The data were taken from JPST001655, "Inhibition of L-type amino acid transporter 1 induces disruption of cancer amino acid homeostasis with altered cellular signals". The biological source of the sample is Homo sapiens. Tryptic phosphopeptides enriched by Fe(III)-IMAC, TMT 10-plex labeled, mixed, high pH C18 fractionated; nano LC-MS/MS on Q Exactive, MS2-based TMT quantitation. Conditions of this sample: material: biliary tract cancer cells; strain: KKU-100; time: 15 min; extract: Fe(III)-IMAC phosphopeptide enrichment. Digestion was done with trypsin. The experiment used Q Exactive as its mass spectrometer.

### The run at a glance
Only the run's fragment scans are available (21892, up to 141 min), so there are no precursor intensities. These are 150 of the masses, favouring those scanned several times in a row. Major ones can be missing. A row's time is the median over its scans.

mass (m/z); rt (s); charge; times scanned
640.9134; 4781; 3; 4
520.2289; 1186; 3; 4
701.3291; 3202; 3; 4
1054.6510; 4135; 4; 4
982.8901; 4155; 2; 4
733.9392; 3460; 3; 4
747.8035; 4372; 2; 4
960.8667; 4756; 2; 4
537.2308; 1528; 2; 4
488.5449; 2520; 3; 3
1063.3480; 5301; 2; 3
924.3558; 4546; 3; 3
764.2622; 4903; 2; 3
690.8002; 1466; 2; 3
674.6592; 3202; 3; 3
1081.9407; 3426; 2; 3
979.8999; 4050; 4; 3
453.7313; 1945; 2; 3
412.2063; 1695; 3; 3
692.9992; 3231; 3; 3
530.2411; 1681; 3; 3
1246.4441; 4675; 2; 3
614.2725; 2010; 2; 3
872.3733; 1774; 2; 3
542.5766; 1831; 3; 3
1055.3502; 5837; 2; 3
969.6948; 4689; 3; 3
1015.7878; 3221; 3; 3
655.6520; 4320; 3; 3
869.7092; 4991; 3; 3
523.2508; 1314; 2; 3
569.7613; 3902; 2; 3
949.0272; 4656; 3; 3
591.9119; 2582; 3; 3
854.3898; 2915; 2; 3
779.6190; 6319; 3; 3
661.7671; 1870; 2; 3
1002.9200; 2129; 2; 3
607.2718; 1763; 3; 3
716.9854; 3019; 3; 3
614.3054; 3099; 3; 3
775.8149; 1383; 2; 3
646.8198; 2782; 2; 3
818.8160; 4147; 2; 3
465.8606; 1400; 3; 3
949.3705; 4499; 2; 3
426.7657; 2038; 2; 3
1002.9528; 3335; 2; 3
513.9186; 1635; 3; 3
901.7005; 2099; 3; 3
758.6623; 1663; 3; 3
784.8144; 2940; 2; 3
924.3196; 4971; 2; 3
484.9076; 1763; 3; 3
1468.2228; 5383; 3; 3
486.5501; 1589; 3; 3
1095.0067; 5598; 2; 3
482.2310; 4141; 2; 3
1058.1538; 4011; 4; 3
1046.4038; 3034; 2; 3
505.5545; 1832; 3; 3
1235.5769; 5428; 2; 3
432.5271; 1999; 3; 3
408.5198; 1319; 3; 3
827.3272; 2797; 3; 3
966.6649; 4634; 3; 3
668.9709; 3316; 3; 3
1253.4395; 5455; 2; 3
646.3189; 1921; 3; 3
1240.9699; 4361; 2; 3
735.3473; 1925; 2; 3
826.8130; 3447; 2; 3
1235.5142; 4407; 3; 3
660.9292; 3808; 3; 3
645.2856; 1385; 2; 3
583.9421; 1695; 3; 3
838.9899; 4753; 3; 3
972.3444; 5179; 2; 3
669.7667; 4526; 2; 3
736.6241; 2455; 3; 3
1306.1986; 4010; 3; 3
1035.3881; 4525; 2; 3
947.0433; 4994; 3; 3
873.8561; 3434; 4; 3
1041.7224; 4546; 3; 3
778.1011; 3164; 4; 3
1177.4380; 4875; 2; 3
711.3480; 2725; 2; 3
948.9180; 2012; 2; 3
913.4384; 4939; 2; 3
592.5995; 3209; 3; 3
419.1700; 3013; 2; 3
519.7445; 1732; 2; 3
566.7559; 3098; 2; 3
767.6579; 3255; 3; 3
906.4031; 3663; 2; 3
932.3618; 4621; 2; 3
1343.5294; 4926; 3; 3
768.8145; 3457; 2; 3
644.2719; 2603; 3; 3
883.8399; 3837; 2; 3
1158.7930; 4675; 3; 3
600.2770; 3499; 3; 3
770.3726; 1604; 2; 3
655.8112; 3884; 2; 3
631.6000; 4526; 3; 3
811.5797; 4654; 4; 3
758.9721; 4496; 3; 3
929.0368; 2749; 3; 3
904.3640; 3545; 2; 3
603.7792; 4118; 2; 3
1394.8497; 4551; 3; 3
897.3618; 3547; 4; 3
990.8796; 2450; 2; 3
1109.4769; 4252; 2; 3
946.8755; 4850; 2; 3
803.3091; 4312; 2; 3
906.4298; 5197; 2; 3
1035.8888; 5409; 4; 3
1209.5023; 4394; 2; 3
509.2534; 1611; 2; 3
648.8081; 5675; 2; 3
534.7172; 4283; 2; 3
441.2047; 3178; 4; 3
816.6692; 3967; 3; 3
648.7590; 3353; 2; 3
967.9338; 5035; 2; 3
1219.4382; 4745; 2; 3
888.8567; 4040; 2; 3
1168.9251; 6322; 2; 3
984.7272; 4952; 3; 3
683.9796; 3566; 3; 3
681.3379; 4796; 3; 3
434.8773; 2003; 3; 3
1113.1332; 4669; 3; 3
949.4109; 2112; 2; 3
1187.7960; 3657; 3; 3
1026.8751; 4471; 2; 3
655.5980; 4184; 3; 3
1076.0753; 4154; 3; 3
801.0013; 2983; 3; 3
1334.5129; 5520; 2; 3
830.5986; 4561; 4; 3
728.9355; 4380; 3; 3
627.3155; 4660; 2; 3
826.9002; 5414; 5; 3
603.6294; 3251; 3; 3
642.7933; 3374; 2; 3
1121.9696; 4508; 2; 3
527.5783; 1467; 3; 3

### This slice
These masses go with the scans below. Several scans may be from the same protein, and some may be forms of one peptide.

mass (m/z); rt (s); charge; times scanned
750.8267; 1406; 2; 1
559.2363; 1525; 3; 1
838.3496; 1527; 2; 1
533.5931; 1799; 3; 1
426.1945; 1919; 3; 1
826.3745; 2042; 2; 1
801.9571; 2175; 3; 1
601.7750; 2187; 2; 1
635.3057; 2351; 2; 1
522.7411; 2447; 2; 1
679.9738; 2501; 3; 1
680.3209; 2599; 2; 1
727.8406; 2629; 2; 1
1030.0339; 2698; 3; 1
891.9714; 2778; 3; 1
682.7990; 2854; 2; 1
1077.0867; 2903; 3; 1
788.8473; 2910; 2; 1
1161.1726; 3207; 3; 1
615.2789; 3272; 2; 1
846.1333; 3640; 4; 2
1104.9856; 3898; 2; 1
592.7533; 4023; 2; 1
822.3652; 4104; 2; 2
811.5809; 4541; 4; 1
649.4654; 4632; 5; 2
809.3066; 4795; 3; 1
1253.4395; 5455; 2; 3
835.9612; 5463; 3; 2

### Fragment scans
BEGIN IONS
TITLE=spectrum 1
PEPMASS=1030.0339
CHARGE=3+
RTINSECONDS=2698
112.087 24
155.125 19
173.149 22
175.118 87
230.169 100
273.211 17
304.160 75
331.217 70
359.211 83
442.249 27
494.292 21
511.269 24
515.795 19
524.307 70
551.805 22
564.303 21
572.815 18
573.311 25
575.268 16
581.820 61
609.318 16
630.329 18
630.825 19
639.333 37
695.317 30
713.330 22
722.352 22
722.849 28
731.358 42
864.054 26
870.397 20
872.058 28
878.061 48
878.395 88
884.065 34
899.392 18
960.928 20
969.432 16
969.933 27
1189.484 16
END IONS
Peptide matches: {"(+229.16)-EM(+15.99)S(+79.97)S(+79.97)DS(+79.97)EYDS(+79.97)DDDRTK(+229.16)EER": "70%", "(+229.16)-EM(+15.99)S(+79.97)SDS(+79.97)EY(+79.97)DS(+79.97)DDDRTK(+229.16)EER": "10%", "(+229.16)-EM(+15.99)S(+79.97)S(+79.97)DSEY(+79.97)DS(+79.97)DDDRTK(+229.16)EER": "5%"}
Localization is not certain.
Source protein: Eukaryotic translation initiation factor 5B (EIF5B, O60841)
Annotation (first sequence): 175.118 -> y1, 304.160 -> y2, 524.307 -> y6++, 581.820 -> y7++, 639.333 -> y8++, 359.211 -> b1, 515.795 -> y6-NH3++, 572.815 -> y7-H2O++, 573.311 -> y7-NH3++, 630.329 -> y8-H2O++, 630.825 -> y8-NH3++, 731.358 -> y10-H3PO4++, 870.397 -> y12-H3PO4++, 442.249 -> b2-CH4SO, 575.268 -> b3-H3PO4, 331.217 -> a1, 112.087 -> immonium R-NH3, 230.169 -> intact tag

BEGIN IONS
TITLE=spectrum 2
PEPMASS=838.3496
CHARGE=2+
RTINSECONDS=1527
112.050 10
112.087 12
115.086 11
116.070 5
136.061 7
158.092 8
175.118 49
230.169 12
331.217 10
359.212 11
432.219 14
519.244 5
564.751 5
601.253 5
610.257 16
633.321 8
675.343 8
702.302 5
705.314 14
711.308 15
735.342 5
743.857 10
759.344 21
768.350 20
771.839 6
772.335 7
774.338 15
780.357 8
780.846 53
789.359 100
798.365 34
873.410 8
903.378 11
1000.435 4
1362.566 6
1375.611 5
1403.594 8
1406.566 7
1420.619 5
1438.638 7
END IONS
Peptide matches: {"(+229.16)-EC(+57.02)RES(+79.97)GSEQER": "95%"}
Source protein: Protein RRP5 homolog (PDCD11, Q14690)
Annotation: 175.118 -> y1, 432.219 -> y3, 705.314 -> y6, 359.212 -> b1, 519.244 -> b2, 675.343 -> b3, 158.092 -> y1-NH3, 774.338 -> y7-H3PO4, 903.378 -> y8-H3PO4, 610.257 -> y10-H3PO4++, 873.410 -> b5-H3PO4, 1403.594 -> b10-H3PO4, 702.302 -> b10-H3PO4++, 331.217 -> a1, 789.359 -> p-H3PO4++, 112.087 -> immonium R-NH3, 230.169 -> intact tag

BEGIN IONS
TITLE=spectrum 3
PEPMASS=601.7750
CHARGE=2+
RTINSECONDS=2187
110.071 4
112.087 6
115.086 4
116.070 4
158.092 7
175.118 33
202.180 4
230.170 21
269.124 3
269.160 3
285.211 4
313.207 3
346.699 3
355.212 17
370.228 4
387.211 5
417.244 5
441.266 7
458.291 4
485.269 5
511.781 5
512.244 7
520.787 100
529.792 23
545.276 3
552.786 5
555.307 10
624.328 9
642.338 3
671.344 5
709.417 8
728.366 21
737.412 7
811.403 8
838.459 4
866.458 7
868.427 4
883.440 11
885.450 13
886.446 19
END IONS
Peptide matches: {"(+229.16)-M(+15.99)GANS(+79.97)LER": "99%"}
Source protein: Heterogeneous nuclear ribonucleoprotein M (HNRNPM, P52272)
Annotation: 175.118 -> y1, 417.244 -> y3, 158.092 -> y1-NH3, 671.344 -> y6-H3PO4, 728.366 -> y7-H3PO4, 370.228 -> b2-CH4SO, 441.266 -> b3-CH4SO, 555.307 -> b4-CH4SO, 552.786 -> p-H3PO4++, 112.087 -> immonium R-NH3, 230.170 -> intact tag

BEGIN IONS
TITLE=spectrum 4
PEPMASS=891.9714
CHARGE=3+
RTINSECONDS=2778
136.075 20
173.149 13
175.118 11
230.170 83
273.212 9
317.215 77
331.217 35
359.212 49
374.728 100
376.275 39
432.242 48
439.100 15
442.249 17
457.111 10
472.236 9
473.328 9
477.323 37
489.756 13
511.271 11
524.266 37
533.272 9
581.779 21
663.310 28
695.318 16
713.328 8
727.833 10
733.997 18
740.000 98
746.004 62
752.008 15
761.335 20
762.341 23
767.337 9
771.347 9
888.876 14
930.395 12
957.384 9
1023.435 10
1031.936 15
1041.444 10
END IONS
Peptide matches: {"(+229.16)-EM(+15.99)S(+79.97)S(+79.97)DS(+79.97)EYDS(+79.97)DDDRTK(+229.16)": "98%"}
Source protein: Eukaryotic translation initiation factor 5B (EIF5B, O60841)
Annotation: 376.275 -> y1, 477.323 -> y2, 317.215 -> y3++, 374.728 -> y4++, 432.242 -> y5++, 489.756 -> y6++, 359.212 -> b1, 524.266 -> y7-H3PO4++, 581.779 -> y8-H3PO4++, 663.310 -> y9-H3PO4++, 727.833 -> y10-H3PO4++, 442.249 -> b2-CH4SO, 331.217 -> a1, 136.075 -> immonium Y, 230.170 -> intact tag

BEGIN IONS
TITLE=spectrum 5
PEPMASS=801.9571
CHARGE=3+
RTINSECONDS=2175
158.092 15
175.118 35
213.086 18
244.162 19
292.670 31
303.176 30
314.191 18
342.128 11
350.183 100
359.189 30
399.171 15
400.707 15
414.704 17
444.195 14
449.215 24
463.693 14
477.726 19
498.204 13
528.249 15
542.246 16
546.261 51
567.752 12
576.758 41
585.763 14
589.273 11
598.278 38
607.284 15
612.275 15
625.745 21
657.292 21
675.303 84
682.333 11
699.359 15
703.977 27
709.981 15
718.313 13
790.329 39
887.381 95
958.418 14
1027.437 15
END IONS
Peptide matches: {"(+229.16)-RES(+79.97)DES(+79.97)GES(+79.97)APDEGGEGAR": "98%"}
Source protein: Autophagy-related protein 9A (ATG9A, Q7Z3C6)
Annotation: 175.118 -> y1, 303.176 -> y3, 546.261 -> y6, 675.303 -> y7, 790.329 -> y8, 887.381 -> y9, 444.195 -> y9++, 958.418 -> y10, 399.171 -> b4++, 463.693 -> b5++, 158.092 -> y1-NH3, 528.249 -> y6-H2O, 657.292 -> y7-H2O, 1027.437 -> y11-H3PO4, 292.670 -> b3-H3PO4++, 699.359 -> b4-H3PO4, 350.183 -> b4-H3PO4++, 414.704 -> b5-H3PO4++, 498.204 -> b6-H3PO4++, 213.086 -> internal PD, 342.128 -> internal PDE

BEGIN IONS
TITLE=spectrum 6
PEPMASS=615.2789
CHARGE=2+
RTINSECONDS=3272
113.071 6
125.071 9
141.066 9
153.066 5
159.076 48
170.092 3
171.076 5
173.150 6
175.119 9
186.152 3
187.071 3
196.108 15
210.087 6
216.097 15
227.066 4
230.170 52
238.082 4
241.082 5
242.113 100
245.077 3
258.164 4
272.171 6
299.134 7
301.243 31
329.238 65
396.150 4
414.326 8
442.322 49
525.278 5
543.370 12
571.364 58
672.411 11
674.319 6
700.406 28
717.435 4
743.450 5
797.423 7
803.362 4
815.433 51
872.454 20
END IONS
Peptide matches: {"(+229.16)-VIEEDGTS(+79.97)A": "95%"}
Source protein: Frizzled-3 (FZD3, Q9NPG1)
Annotation: 329.238 -> b1, 442.322 -> b2, 571.364 -> b3, 700.406 -> b4, 815.433 -> b5, 872.454 -> b6, 159.076 -> y2-H3PO4, 797.423 -> b5-H2O, 301.243 -> a1, 414.326 -> a2, 543.370 -> a3, 672.411 -> a4, 227.066 -> internal ED-H2O, 245.077 -> internal ED, 230.170 -> intact tag

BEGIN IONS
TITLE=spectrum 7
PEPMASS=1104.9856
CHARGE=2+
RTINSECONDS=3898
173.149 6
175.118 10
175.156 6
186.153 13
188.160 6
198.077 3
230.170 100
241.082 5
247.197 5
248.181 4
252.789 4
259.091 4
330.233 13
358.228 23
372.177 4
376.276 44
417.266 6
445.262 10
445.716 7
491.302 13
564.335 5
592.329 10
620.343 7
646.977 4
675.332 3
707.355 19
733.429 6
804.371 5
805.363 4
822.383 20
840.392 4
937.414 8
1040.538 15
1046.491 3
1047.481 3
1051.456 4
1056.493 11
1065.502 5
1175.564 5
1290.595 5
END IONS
Peptide matches: {"(+229.16)-QSFDDNDS(+79.97)EELEDK(+229.16)": "99%"}
Source protein: Eukaryotic translation initiation factor 5B (EIF5B, O60841)
Annotation: 376.276 -> y1, 491.302 -> y2, 620.343 -> y3, 733.429 -> y4, 358.228 -> b1, 445.262 -> b2, 592.329 -> b3, 707.355 -> b4, 822.383 -> b5, 1051.456 -> b7, 1175.564 -> y8-H3PO4, 804.371 -> b5-H2O, 805.363 -> b5-NH3, 330.233 -> a1, 417.266 -> a2, 564.335 -> a3, 241.082 -> internal EE-H2O, 259.091 -> internal EE, 372.177 -> internal EEL, 230.170 -> intact tag

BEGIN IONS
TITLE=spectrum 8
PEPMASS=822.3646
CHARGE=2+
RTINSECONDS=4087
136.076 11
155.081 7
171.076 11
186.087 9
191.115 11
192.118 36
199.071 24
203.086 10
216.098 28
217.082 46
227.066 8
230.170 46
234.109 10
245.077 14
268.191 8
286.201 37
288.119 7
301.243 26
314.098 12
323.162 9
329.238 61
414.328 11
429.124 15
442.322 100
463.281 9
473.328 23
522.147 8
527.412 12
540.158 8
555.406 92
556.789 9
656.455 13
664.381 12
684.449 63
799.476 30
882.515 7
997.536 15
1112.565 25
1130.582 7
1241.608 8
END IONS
Peptide matches: {"(+229.16)-VLIEDT(+79.97)DDEANT": "99%"}
Source protein: Solute carrier family 53 member 1 (XPR1, Q9UBH6)
Annotation: 234.109 -> y2, 329.238 -> b1, 442.322 -> b2, 555.406 -> b3, 684.449 -> b4, 799.476 -> b5, 216.098 -> y2-H2O, 217.082 -> y2-NH3, 288.119 -> y3-NH3, 882.515 -> b6-H3PO4, 997.536 -> b7-H3PO4, 1112.565 -> b8-H3PO4, 1241.608 -> b9-H3PO4, 301.243 -> a1, 414.328 -> a2, 527.412 -> a3, 656.455 -> a4, 186.087 -> internal AN, 227.066 -> internal ED-H2O, 245.077 -> internal ED, 230.170 -> intact tag

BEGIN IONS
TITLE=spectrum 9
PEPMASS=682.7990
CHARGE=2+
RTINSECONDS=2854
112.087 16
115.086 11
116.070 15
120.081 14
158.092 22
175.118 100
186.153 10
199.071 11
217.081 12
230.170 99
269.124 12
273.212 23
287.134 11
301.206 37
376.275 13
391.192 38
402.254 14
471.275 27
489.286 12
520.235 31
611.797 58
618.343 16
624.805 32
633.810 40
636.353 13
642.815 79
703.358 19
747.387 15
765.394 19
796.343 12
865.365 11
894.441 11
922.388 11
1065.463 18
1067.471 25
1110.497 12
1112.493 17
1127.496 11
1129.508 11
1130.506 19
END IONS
Peptide matches: {"(+229.16)-ATS(+79.97)FEESER": "90%", "(+229.16)-ATSFEES(+79.97)ER": "10%"}
Localization is not certain.
Source protein: Rho GTPase-activating protein 29 (ARHGAP29, Q52LW3)
Annotation (first sequence): 175.118 -> y1, 391.192 -> y3, 520.235 -> y4, 796.343 -> y6, 301.206 -> b1, 402.254 -> b2, 158.092 -> y1-NH3, 287.134 -> y2-NH3, 865.365 -> y7-H3PO4, 471.275 -> b3-H3PO4, 618.343 -> b4-H3PO4, 747.387 -> b5-H3PO4, 273.212 -> a1, 633.810 -> p-H3PO4++, 199.071 -> internal ES-H2O, 217.081 -> internal ES, 112.087 -> immonium R-NH3, 120.081 -> immonium F, 230.170 -> intact tag

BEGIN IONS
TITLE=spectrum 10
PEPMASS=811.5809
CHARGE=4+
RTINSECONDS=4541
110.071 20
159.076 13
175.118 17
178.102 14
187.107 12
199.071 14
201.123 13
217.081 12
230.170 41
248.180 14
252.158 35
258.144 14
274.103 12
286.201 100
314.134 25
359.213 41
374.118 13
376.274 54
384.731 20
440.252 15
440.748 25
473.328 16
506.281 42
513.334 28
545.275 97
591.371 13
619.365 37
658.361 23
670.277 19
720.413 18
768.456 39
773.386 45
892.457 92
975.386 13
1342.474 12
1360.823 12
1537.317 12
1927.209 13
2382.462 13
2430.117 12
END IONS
Peptide matches: {"(+229.16)-EADIDS(+79.97)S(+79.97)DES(+79.97)DIEEDIDQPSAHK(+229.16)": "70%", "anything else": "30%"}
Source protein: Cleavage and polyadenylation specificity factor subunit 2 (CPSF2, Q9P2I0), if the peptide is right
Annotation: 376.274 -> y1, 513.334 -> y2, 768.456 -> y5, 384.731 -> y5++, 359.213 -> b1, 545.275 -> b3, 658.361 -> b4, 773.386 -> b5, 440.252 -> y6-NH3++, 374.118 -> internal EED, 110.071 -> immonium H, 230.170 -> intact tag

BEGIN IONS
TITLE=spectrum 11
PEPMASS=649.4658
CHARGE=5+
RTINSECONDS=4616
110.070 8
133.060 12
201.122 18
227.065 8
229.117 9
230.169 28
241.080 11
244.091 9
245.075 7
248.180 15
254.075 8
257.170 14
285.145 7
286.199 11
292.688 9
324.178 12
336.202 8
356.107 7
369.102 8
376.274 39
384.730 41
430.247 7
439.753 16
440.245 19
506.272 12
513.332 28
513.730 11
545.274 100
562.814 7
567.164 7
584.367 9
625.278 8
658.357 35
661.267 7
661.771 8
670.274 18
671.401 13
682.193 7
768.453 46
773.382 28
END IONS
Peptide matches: {"(+229.16)-EADIDS(+79.97)S(+79.97)DES(+79.97)DIEEDIDQPSAHK(+229.16)": "85%", "anything else": "15%"}
Source protein: Cleavage and polyadenylation specificity factor subunit 2 (CPSF2, Q9P2I0)
Annotation: 376.274 -> y1, 513.332 -> y2, 257.170 -> y2++, 584.367 -> y3, 292.688 -> y3++, 671.401 -> y4, 336.202 -> y4++, 768.453 -> y5, 384.730 -> y5++, 506.272 -> y7++, 562.814 -> y8++, 430.247 -> b2, 545.274 -> b3, 658.357 -> b4, 773.382 -> b5, 439.753 -> y6-H2O++, 440.245 -> y6-NH3++, 201.122 -> internal DI-CO, 227.065 -> internal DE-H2O, 229.117 -> internal DI, 244.091 -> internal DQ, 245.075 -> internal DE, 110.070 -> immonium H, 230.169 -> intact tag

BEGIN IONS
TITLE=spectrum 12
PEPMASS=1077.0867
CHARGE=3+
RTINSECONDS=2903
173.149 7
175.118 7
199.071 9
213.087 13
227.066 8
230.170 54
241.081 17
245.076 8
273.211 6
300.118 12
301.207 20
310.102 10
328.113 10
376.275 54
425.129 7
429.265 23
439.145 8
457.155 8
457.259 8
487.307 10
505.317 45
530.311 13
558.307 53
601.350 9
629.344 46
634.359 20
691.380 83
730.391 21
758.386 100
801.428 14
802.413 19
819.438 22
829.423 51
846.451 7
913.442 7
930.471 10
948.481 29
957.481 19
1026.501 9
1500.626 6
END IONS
Peptide matches: {"(+229.16)-AQEAEAQS(+79.97)EDDDEDT(+79.97)EEEQGEEK(+229.16)": "99%"}
Source protein: Nucleolar MIF4G domain-containing protein 1 (NOM1, Q5C9Z4)
Annotation: 376.275 -> y1, 505.317 -> y2, 634.359 -> y3, 691.380 -> y4, 819.438 -> y5, 948.481 -> y6, 301.207 -> b1, 429.265 -> b2, 558.307 -> b3, 629.344 -> b4, 758.386 -> b5, 829.423 -> b6, 957.481 -> b7, 487.307 -> y2-H2O, 801.428 -> y5-H2O, 802.413 -> y5-NH3, 930.471 -> y6-H2O, 1026.501 -> b8-H3PO4, 1500.626 -> b12-H3PO4, 273.211 -> a1, 530.311 -> a3, 601.350 -> a4, 730.391 -> a5, 227.066 -> internal ED-H2O, 245.076 -> internal ED, 230.170 -> intact tag

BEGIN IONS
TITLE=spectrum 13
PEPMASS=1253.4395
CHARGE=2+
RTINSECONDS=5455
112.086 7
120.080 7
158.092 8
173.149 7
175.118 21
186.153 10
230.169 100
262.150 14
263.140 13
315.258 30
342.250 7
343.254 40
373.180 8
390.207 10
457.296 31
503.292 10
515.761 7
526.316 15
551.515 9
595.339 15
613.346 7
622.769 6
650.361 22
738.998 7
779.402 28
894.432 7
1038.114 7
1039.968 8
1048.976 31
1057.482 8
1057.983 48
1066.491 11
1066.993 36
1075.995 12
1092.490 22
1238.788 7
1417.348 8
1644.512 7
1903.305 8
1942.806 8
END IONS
Peptide matches: {"(+229.16)-INS(+79.97)S(+79.97)GES(+79.97)GDES(+79.97)DEFLQSR": "85%", "anything else": "15%"}
Source protein: Eukaryotic translation initiation factor 5B (EIF5B, O60841)
Annotation: 175.118 -> y1, 262.150 -> y2, 390.207 -> y3, 503.292 -> y4, 650.361 -> y5, 779.402 -> y6, 894.432 -> y7, 343.254 -> b1, 457.296 -> b2, 158.092 -> y1-NH3, 373.180 -> y3-NH3, 1092.490 -> y9-H3PO4, 526.316 -> b3-H3PO4, 315.258 -> a1, 112.086 -> immonium R-NH3, 120.080 -> immonium F, 230.169 -> intact tag

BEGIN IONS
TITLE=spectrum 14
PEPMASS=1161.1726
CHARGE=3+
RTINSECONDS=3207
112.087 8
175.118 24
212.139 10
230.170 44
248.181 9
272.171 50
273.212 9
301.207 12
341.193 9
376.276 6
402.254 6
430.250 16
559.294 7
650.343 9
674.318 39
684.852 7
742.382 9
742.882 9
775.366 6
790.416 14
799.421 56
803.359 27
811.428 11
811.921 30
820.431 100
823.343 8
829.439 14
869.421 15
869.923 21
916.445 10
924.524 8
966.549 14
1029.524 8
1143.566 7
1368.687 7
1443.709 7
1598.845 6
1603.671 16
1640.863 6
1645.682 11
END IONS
Peptide matches: no confident match

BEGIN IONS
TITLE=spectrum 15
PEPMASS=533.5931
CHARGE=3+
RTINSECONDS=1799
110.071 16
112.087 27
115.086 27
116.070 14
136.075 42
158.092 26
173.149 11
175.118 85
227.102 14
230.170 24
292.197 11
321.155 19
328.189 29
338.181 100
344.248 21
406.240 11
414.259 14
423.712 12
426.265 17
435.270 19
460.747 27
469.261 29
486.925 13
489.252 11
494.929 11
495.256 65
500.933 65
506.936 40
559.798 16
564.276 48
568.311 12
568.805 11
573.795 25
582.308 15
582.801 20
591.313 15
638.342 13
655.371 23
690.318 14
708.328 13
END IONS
Peptide matches: {"(+229.16)-RGPDRGS(+79.97)PEYR": "99%"}
Source protein: CCAAT/enhancer-binding protein delta (CEBPD, P49716)
Annotation: 175.118 -> y1, 338.181 -> y2, 564.276 -> y4, 655.371 -> b4, 328.189 -> b4++, 406.240 -> b5++, 158.092 -> y1-NH3, 321.155 -> y2-NH3, 690.318 -> y6-H3PO4, 423.712 -> y7-H3PO4++, 426.265 -> b2-NH3, 638.342 -> b4-NH3, 469.261 -> b7-H3PO4++, 582.308 -> b9-H3PO4++, 500.933 -> p-H3PO4+++, 227.102 -> internal PE, 112.087 -> immonium R-NH3, 136.075 -> immonium Y, 230.170 -> intact tag

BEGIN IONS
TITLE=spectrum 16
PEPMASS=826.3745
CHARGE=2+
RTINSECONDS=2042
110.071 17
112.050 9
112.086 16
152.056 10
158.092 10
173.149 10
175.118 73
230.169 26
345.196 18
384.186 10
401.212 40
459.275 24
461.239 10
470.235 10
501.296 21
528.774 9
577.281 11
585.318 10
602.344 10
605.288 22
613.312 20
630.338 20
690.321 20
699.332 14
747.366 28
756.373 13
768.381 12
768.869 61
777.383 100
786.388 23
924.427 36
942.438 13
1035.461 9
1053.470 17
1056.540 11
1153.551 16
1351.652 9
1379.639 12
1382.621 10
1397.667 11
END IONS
Peptide matches: {"(+229.16)-DREPHGYS(+79.97)PER": "99%"}
Source protein: Fibrosin-1-like protein (FBRSL1, Q9HCM7)
Annotation: 175.118 -> y1, 401.212 -> y3, 345.196 -> b1, 501.296 -> b2, 630.338 -> b3, 461.239 -> b6++, 158.092 -> y1-NH3, 384.186 -> y3-NH3, 470.235 -> y4-H3PO4, 690.321 -> y6-H3PO4, 924.427 -> y8-H3PO4, 1053.470 -> y9-H3PO4, 605.288 -> y10-H3PO4++, 613.312 -> b3-NH3, 1153.551 -> b8-H3PO4, 577.281 -> b8-H3PO4++, 1379.639 -> b10-H3PO4, 602.344 -> a3, 777.383 -> p-H3PO4++, 110.071 -> immonium H, 112.086 -> immonium R-NH3, 230.169 -> intact tag

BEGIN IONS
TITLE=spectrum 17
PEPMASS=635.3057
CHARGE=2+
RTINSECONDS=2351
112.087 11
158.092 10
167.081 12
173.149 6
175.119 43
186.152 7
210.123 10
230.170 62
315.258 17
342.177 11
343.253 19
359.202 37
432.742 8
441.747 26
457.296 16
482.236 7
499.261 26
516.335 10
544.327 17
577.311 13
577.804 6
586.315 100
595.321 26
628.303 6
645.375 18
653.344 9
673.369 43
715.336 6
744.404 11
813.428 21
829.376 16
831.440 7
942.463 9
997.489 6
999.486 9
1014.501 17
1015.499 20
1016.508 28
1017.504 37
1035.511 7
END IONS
Peptide matches: {"(+229.16)-LNSEAS(+79.97)PSR": "98%"}
Source protein: Chromatin assembly factor 1 subunit A (CHAF1A, Q13111)
Annotation: 175.119 -> y1, 359.202 -> y3, 343.253 -> b1, 457.296 -> b2, 544.327 -> b3, 673.369 -> b4, 744.404 -> b5, 158.092 -> y1-NH3, 342.177 -> y3-NH3, 499.261 -> y5-H3PO4, 628.303 -> y6-H3PO4, 715.336 -> y7-H3PO4, 829.376 -> y8-H3PO4, 813.428 -> b6-H3PO4, 315.258 -> a1, 516.335 -> a3, 645.375 -> a4, 586.315 -> p-H3PO4++, 112.087 -> immonium R-NH3, 230.170 -> intact tag

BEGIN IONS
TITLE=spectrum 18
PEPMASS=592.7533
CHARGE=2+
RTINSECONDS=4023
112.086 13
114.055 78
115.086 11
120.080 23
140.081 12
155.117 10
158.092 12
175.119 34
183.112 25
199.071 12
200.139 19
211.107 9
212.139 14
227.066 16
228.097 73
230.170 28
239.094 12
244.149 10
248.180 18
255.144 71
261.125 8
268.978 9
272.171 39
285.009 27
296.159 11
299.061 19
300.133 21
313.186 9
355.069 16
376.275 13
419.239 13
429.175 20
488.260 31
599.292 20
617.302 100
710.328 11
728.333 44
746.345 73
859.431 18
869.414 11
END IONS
Peptide matches: {"(+42.01)-ANLEES(+79.97)FPR": "99%"}
Source protein: Protein RRP5 homolog (PDCD11, Q14690)
Annotation: 175.119 -> y1, 272.171 -> y2, 419.239 -> y3, 114.055 -> b1, 228.097 -> b2, 158.092 -> y1-NH3, 255.144 -> y2-NH3, 488.260 -> y4-H3PO4, 617.302 -> y5-H3PO4, 746.345 -> y6-H3PO4, 859.431 -> y7-H3PO4, 313.186 -> a3, 112.086 -> immonium R-NH3, 120.080 -> immonium F

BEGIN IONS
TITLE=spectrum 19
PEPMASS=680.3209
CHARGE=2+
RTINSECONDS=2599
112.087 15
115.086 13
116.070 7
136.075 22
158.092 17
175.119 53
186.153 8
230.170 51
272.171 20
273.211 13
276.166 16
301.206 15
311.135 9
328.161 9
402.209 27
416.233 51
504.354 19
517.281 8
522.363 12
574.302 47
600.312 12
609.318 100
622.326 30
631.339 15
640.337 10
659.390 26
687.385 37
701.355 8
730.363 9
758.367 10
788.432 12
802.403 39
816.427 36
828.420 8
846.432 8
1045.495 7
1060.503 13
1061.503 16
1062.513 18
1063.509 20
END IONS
Peptide matches: {"(+229.16)-ADTGLETS(+79.97)TR": "90%", "(+229.16)-ADTGLET(+79.97)STR": "5%"}
Localization is not certain.
Source protein: Double-strand break repair protein MRE11 (MRE11, P49959)
Annotation (first sequence): 175.119 -> y1, 276.166 -> y2, 301.206 -> b1, 416.233 -> b2, 517.281 -> b3, 574.302 -> b4, 687.385 -> b5, 816.427 -> b6, 158.092 -> y1-NH3, 846.432 -> y8-H3PO4, 273.211 -> a1, 659.390 -> a5, 788.432 -> a6, 112.087 -> immonium R-NH3, 230.170 -> intact tag

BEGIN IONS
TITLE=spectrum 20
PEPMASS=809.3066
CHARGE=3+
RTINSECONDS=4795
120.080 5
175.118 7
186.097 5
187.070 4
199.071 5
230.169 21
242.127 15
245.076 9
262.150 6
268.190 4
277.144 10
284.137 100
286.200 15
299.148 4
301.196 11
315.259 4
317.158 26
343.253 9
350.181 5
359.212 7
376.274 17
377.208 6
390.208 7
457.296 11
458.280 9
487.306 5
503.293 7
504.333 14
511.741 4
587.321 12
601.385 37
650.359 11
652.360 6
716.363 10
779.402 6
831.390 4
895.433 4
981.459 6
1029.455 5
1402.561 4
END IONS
Against scan 13, this peptide measures about 79.97 Da lighter. Recurring here: that scan's b1, b2, y1, y2, y3, y4, y5 and y6.
Peptide matches: {"(+229.16)-INS(+79.97)S(+79.97)GES(+79.97)GDESDEFLQSR": "80%", "anything else": "20%"}
Source protein: Eukaryotic translation initiation factor 5B (EIF5B, O60841), if the peptide is right
Annotation: 175.118 -> y1, 262.150 -> y2, 390.208 -> y3, 503.293 -> y4, 650.359 -> y5, 779.402 -> y6, 981.459 -> y8, 343.253 -> b1, 457.296 -> b2, 315.259 -> a1, 120.080 -> immonium F, 230.169 -> intact tag

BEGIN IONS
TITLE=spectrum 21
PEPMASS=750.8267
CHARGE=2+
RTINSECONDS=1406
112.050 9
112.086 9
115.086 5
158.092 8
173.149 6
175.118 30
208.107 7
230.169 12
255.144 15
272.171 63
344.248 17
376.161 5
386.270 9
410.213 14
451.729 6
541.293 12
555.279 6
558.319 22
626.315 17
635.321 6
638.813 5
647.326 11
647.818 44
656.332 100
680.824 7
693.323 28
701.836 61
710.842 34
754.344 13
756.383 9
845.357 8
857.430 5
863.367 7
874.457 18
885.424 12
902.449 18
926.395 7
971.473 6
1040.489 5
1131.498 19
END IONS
Peptide matches: {"(+229.16)-RGDSQEC(+57.02)S(+79.97)PR": "99%"}
Source protein: Chromatin assembly factor 1 subunit A (CHAF1A, Q13111)
Annotation: 175.118 -> y1, 272.171 -> y2, 386.270 -> b1, 558.319 -> b3, 902.449 -> b6, 451.729 -> b6++, 158.092 -> y1-NH3, 255.144 -> y2-NH3, 845.357 -> y7-H3PO4, 541.293 -> b3-NH3, 756.383 -> b5-NH3, 885.424 -> b6-NH3, 1131.498 -> b8-H3PO4, 874.457 -> a6, 701.836 -> p-H3PO4++, 112.086 -> immonium R-NH3, 230.169 -> intact tag

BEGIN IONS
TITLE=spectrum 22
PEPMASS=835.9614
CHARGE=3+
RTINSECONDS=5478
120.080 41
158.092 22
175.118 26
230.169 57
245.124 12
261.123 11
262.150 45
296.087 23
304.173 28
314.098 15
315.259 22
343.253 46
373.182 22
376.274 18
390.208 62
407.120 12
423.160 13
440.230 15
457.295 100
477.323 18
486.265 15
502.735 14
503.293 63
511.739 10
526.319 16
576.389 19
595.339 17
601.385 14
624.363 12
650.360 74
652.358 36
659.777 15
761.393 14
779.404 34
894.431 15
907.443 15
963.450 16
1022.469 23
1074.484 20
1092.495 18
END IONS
Same neutral mass as scan 13, at another charge and at about the same time. The peaks in common include that scan's b2, y1, y2, y3, y4, y5, y6 and y7.
Peptide matches: {"(+229.16)-INS(+79.97)S(+79.97)GES(+79.97)GDES(+79.97)DEFLQSR": "95%"}
Source protein: Eukaryotic translation initiation factor 5B (EIF5B, O60841)
Annotation: 175.118 -> y1, 262.150 -> y2, 390.208 -> y3, 503.293 -> y4, 650.360 -> y5, 779.404 -> y6, 894.431 -> y7, 343.253 -> b1, 457.295 -> b2, 158.092 -> y1-NH3, 245.124 -> y2-NH3, 373.182 -> y3-NH3, 486.265 -> y4-NH3, 761.393 -> y6-H2O, 963.450 -> y8-H3PO4, 1092.495 -> y9-H3PO4, 526.319 -> b3-H3PO4, 315.259 -> a1, 120.080 -> immonium F, 230.169 -> intact tag

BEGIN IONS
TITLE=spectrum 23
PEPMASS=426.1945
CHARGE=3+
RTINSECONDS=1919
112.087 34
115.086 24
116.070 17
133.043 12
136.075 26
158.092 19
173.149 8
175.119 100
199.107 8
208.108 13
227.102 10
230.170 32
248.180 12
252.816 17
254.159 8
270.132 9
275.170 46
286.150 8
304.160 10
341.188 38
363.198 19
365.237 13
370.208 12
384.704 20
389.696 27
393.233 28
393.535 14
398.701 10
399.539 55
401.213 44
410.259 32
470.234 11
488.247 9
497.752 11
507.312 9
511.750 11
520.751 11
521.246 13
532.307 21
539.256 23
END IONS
Peptide matches: {"(+229.16)-YRC(+57.02)S(+79.97)PER": "99%"}
Source protein: Pleckstrin homology domain-containing family G member 3 (PLEKHG3, A1L390)
Annotation: 175.119 -> y1, 304.160 -> y2, 401.213 -> y3, 393.233 -> b1, 275.170 -> b2++, 158.092 -> y1-NH3, 286.150 -> y2-H2O, 470.234 -> y4-H3PO4, 532.307 -> b2-NH3, 389.696 -> b4-H3PO4++, 365.237 -> a1, 393.535 -> p-H3PO4+++, 199.107 -> internal PE-CO, 227.102 -> internal PE, 112.087 -> immonium R-NH3, 133.043 -> immonium C(cam), 136.075 -> immonium Y, 230.170 -> intact tag

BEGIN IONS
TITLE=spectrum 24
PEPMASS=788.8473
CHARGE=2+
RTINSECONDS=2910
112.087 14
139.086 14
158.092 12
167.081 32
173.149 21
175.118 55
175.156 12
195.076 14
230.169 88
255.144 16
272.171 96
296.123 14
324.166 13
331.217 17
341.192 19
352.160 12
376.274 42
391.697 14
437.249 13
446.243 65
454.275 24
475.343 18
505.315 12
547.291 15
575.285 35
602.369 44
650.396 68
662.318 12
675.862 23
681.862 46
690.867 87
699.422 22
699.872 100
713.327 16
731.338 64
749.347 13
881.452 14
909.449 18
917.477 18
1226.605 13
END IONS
Peptide matches: {"(+229.16)-TDESS(+79.97)PVLS(+79.97)PR": "99%"}
Source protein: Centrosomal protein POC5 (POC5, Q8NA72)
Annotation: 175.118 -> y1, 272.171 -> y2, 331.217 -> b1, 446.243 -> b2, 575.285 -> b3, 662.318 -> b4, 158.092 -> y1-NH3, 255.144 -> y2-NH3, 341.192 -> y3-H3PO4, 454.275 -> y4-H3PO4, 650.396 -> y6-H3PO4, 731.338 -> b5-H3PO4, 547.291 -> a3, 112.087 -> immonium R-NH3, 230.169 -> intact tag

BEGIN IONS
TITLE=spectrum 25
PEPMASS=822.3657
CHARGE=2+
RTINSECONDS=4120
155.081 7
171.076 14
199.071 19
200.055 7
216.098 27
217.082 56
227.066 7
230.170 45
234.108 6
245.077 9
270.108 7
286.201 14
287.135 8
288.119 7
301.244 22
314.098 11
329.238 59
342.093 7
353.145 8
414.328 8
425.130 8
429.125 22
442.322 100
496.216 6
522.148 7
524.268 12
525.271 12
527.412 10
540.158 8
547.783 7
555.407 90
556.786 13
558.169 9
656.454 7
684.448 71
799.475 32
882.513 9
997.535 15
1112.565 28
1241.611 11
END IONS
The same precursor as scan 8. Shared peaks include scan 8's b1, b2, b3, b4, b5 and y2.
Peptide matches: {"(+229.16)-VLIEDT(+79.97)DDEANT": "99%"}
Source protein: Solute carrier family 53 member 1 (XPR1, Q9UBH6)
Annotation: 234.108 -> y2, 329.238 -> b1, 442.322 -> b2, 555.407 -> b3, 684.448 -> b4, 799.475 -> b5, 216.098 -> y2-H2O, 217.082 -> y2-NH3, 287.135 -> y3-H2O, 288.119 -> y3-NH3, 882.513 -> b6-H3PO4, 997.535 -> b7-H3PO4, 1112.565 -> b8-H3PO4, 1241.611 -> b9-H3PO4, 301.244 -> a1, 414.328 -> a2, 527.412 -> a3, 656.454 -> a4, 227.066 -> internal ED-H2O, 245.077 -> internal ED, 230.170 -> intact tag

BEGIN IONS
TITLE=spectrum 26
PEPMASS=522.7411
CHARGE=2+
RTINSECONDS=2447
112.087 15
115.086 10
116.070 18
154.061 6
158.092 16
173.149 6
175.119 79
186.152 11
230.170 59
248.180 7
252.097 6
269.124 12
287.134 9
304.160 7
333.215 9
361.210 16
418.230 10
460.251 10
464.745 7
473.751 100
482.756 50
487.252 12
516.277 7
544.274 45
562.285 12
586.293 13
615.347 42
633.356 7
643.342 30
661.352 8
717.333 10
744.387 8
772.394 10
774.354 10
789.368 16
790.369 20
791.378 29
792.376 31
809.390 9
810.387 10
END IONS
Peptide matches: {"(+229.16)-MGS(+79.97)GVER": "99%"}
Source protein: Heterogeneous nuclear ribonucleoprotein M (HNRNPM, P52272)
Annotation: 175.119 -> y1, 304.160 -> y2, 460.251 -> y4, 361.210 -> b1, 418.230 -> b2, 158.092 -> y1-NH3, 287.134 -> y2-NH3, 586.293 -> y6-H3PO4, 487.252 -> b3-H3PO4, 544.274 -> b4-H3PO4, 643.342 -> b5-H3PO4, 772.394 -> b6-H3PO4, 333.215 -> a1, 473.751 -> p-H3PO4++, 112.087 -> immonium R-NH3, 230.170 -> intact tag

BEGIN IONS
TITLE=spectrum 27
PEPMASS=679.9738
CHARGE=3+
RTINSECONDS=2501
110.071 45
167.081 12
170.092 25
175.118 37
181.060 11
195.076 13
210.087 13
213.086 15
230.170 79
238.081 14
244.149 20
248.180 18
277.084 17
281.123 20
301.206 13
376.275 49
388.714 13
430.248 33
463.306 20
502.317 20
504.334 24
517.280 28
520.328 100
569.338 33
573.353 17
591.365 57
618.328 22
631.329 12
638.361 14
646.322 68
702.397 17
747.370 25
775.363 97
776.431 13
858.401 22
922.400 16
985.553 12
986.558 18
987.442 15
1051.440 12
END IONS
Peptide matches: {"(+229.16)-AESEEM(+15.99)ETS(+79.97)QAGSK(+229.16)": "55%", "(+229.16)-AESEEM(+15.99)ET(+79.97)SQAGSK(+229.16)": "40%"}
Localization is not certain.
Source protein: Heat shock 70 kDa protein 4 (HSPA4, P34932)
Annotation (first sequence): 376.275 -> y1, 463.306 -> y2, 520.328 -> y3, 591.365 -> y4, 301.206 -> b1, 430.248 -> b2, 517.280 -> b3, 646.322 -> b4, 775.363 -> b5, 922.400 -> b6, 1051.440 -> b7, 502.317 -> y3-H2O, 573.353 -> y4-H2O, 702.397 -> y5-NH3, 858.401 -> b6-CH4SO, 987.442 -> b7-CH4SO, 618.328 -> a4, 747.370 -> a5, 277.084 -> internal EM(+15.99), 230.170 -> intact tag

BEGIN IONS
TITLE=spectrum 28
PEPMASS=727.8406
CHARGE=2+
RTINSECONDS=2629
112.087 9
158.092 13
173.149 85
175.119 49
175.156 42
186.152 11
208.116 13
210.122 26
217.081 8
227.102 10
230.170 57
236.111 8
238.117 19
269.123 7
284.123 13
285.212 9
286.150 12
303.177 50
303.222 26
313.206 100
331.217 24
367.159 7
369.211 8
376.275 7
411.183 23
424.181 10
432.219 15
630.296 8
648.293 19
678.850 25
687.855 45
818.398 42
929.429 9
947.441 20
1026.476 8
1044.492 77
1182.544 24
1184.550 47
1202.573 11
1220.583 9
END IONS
Peptide matches: {"(+229.16)-T(+79.97)PEGISEEQR": "99%"}
Source protein: Pleckstrin homology-like domain family B member 2 (PHLDB2, Q86SQ0)
Annotation: 175.119 -> y1, 303.177 -> y2, 432.219 -> y3, 648.293 -> y5, 818.398 -> y7, 947.441 -> y8, 1044.492 -> y9, 411.183 -> b1, 158.092 -> y1-NH3, 286.150 -> y2-NH3, 929.429 -> y8-H2O, 1026.476 -> y9-H2O, 678.850 -> p-H3PO4++, 284.123 -> internal PEG, 112.087 -> immonium R-NH3, 230.170 -> intact tag

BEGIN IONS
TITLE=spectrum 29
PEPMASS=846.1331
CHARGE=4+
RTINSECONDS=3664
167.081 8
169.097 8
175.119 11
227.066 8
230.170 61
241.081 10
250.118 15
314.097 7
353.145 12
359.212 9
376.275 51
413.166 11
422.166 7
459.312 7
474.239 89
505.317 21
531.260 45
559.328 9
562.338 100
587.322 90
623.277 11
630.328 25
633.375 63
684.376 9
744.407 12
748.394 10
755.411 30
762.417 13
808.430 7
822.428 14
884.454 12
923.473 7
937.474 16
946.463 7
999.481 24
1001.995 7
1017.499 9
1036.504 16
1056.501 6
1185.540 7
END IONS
Peptide matches: {"(+229.16)-EDLPAEN(+0.98)GET(+79.97)K(+229.16)T(+79.97)EESPASDEAGEK(+229.16)": "85%", "anything else": "15%"}
Source protein: Non-histone chromosomal protein HMG-14 (HMGN1, P05114)
Annotation: 376.275 -> y1, 505.317 -> y2, 562.338 -> y3, 633.375 -> y4, 762.417 -> y5, 359.212 -> b1, 474.239 -> b2, 587.322 -> b3, 684.376 -> b4, 755.411 -> b5, 884.454 -> b6, 999.481 -> b7, 1056.501 -> b8, 1185.540 -> b9, 744.407 -> y5-H2O, 946.463 -> y7-H2O, 1017.499 -> y8-H2O, 559.328 -> a3, 169.097 -> internal PA, 413.166 -> internal PAEN(+0.98), 230.170 -> intact tag

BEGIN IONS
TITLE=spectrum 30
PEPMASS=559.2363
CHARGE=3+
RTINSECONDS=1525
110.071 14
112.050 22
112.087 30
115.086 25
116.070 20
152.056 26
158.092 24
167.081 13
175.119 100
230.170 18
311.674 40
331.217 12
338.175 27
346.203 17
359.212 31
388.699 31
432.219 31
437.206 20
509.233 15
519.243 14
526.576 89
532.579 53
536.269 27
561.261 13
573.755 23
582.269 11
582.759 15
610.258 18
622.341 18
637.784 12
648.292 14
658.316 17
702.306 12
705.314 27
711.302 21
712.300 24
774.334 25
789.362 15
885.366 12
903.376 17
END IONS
The same neutral mass as scan 2, in a different charge state and at about the same time. Shared peaks include that scan's b1, b2, y1, y3 and y6.
Peptide matches: {"(+229.16)-EC(+57.02)RES(+79.97)GSEQER": "99%"}
Source protein: Protein RRP5 homolog (PDCD11, Q14690)
Annotation: 175.119 -> y1, 432.219 -> y3, 561.261 -> y4, 648.292 -> y5, 705.314 -> y6, 359.212 -> b1, 519.243 -> b2, 338.175 -> b3++, 158.092 -> y1-NH3, 774.334 -> y7-H3PO4, 903.376 -> y8-H3PO4, 610.258 -> y10-H3PO4++, 658.316 -> b3-NH3, 437.206 -> b5-H3PO4++, 509.233 -> b7-H3PO4++, 573.755 -> b8-H3PO4++, 637.784 -> b9-H3PO4++, 702.306 -> b10-H3PO4++, 331.217 -> a1, 526.576 -> p-H3PO4+++, 112.087 -> immonium R-NH3, 230.170 -> intact tag

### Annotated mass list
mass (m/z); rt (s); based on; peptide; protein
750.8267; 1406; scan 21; (+229.16)-RGDSQEC(+57.02)S(+79.97)PR; CHAF1A
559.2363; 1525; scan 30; (+229.16)-EC(+57.02)RES(+79.97)GSEQER; PDCD11
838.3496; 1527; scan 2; (+229.16)-EC(+57.02)RES(+79.97)GSEQER; PDCD11
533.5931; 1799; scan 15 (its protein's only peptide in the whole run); (+229.16)-RGPDRGS(+79.97)PEYR; CEBPD (rests on one peptide)
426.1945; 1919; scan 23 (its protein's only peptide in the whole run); (+229.16)-YRC(+57.02)S(+79.97)PER; PLEKHG3 (rests on one peptide)
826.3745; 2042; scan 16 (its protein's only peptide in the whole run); (+229.16)-DREPHGYS(+79.97)PER; FBRSL1 (rests on one peptide)
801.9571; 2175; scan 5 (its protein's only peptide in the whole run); (+229.16)-RES(+79.97)DES(+79.97)GES(+79.97)APDEGGEGAR; ATG9A (rests on one peptide)
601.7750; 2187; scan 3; (+229.16)-M(+15.99)GANS(+79.97)LER; HNRNPM
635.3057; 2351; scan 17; (+229.16)-LNSEAS(+79.97)PSR; CHAF1A
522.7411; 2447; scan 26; (+229.16)-MGS(+79.97)GVER; HNRNPM
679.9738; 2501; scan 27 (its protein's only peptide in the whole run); (+229.16)-AESEEM(+15.99)ETS(+79.97)QAGSK(+229.16) (site uncertain); HSPA4 (rests on one peptide)
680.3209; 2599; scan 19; (+229.16)-ADTGLETS(+79.97)TR (site uncertain); MRE11
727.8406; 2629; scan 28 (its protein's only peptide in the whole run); (+229.16)-T(+79.97)PEGISEEQR; PHLDB2 (rests on one peptide)
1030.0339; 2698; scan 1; (+229.16)-EM(+15.99)S(+79.97)S(+79.97)DS(+79.97)EYDS(+79.97)DDDRTK(+229.16)EER (site uncertain); EIF5B
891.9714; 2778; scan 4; (+229.16)-EM(+15.99)S(+79.97)S(+79.97)DS(+79.97)EYDS(+79.97)DDDRTK(+229.16); EIF5B
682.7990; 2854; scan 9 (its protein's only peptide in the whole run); (+229.16)-ATS(+79.97)FEESER (site uncertain); ARHGAP29 (rests on one peptide)
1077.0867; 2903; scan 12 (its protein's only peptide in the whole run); (+229.16)-AQEAEAQS(+79.97)EDDDEDT(+79.97)EEEQGEEK(+229.16); NOM1 (rests on one peptide)
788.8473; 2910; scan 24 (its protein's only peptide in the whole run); (+229.16)-TDESS(+79.97)PVLS(+79.97)PR; POC5 (rests on one peptide)
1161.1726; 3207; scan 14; unknown; -
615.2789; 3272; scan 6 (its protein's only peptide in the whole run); (+229.16)-VIEEDGTS(+79.97)A; FZD3 (rests on one peptide)
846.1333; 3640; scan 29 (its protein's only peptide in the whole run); (+229.16)-EDLPAEN(+0.98)GET(+79.97)K(+229.16)T(+79.97)EESPASDEAGEK(+229.16); HMGN1 (rests on one peptide)
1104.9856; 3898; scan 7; (+229.16)-QSFDDNDS(+79.97)EELEDK(+229.16); EIF5B
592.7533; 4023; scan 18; (+42.01)-ANLEES(+79.97)FPR; PDCD11
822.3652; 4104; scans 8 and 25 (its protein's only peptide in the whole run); (+229.16)-VLIEDT(+79.97)DDEANT; XPR1 (rests on one peptide)
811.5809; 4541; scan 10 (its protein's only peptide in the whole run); (+229.16)-EADIDS(+79.97)S(+79.97)DES(+79.97)DIEEDIDQPSAHK(+229.16) (uncertain); CPSF2, if the peptide is right (rests on one peptide)
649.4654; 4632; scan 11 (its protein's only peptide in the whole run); (+229.16)-EADIDS(+79.97)S(+79.97)DES(+79.97)DIEEDIDQPSAHK(+229.16); CPSF2 (rests on one peptide)
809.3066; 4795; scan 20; (+229.16)-INS(+79.97)S(+79.97)GES(+79.97)GDESDEFLQSR (uncertain); EIF5B, if the peptide is right
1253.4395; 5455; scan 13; (+229.16)-INS(+79.97)S(+79.97)GES(+79.97)GDES(+79.97)DEFLQSR; EIF5B
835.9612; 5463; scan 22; (+229.16)-INS(+79.97)S(+79.97)GES(+79.97)GDES(+79.97)DEFLQSR; EIF5B

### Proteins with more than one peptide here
- Scans 1, 4, 7, 13 and 22: 4 peptides of Eukaryotic translation initiation factor 5B (EIF5B, O60841). These scans cover residues 106-119, 180-197 and 586-604 of its 1220 residues. Scan 20 may belong here too.
- Scans 2, 18 and 30: 2 peptides of Protein RRP5 homolog (PDCD11, Q14690). These scans cover residues 2-10 and 1472-1482 of its 1871 residues.
- Scans 3 and 26: 2 peptides of Heterogeneous nuclear ribonucleoprotein M (HNRNPM, P52272). These scans cover residues 511-517 and 571-578 of its 730 residues.
- Scans 17 and 21: 2 peptides of Chromatin assembly factor 1 subunit A (CHAF1A, Q13111). These scans cover residues 136-144 and 196-205 of its 956 residues.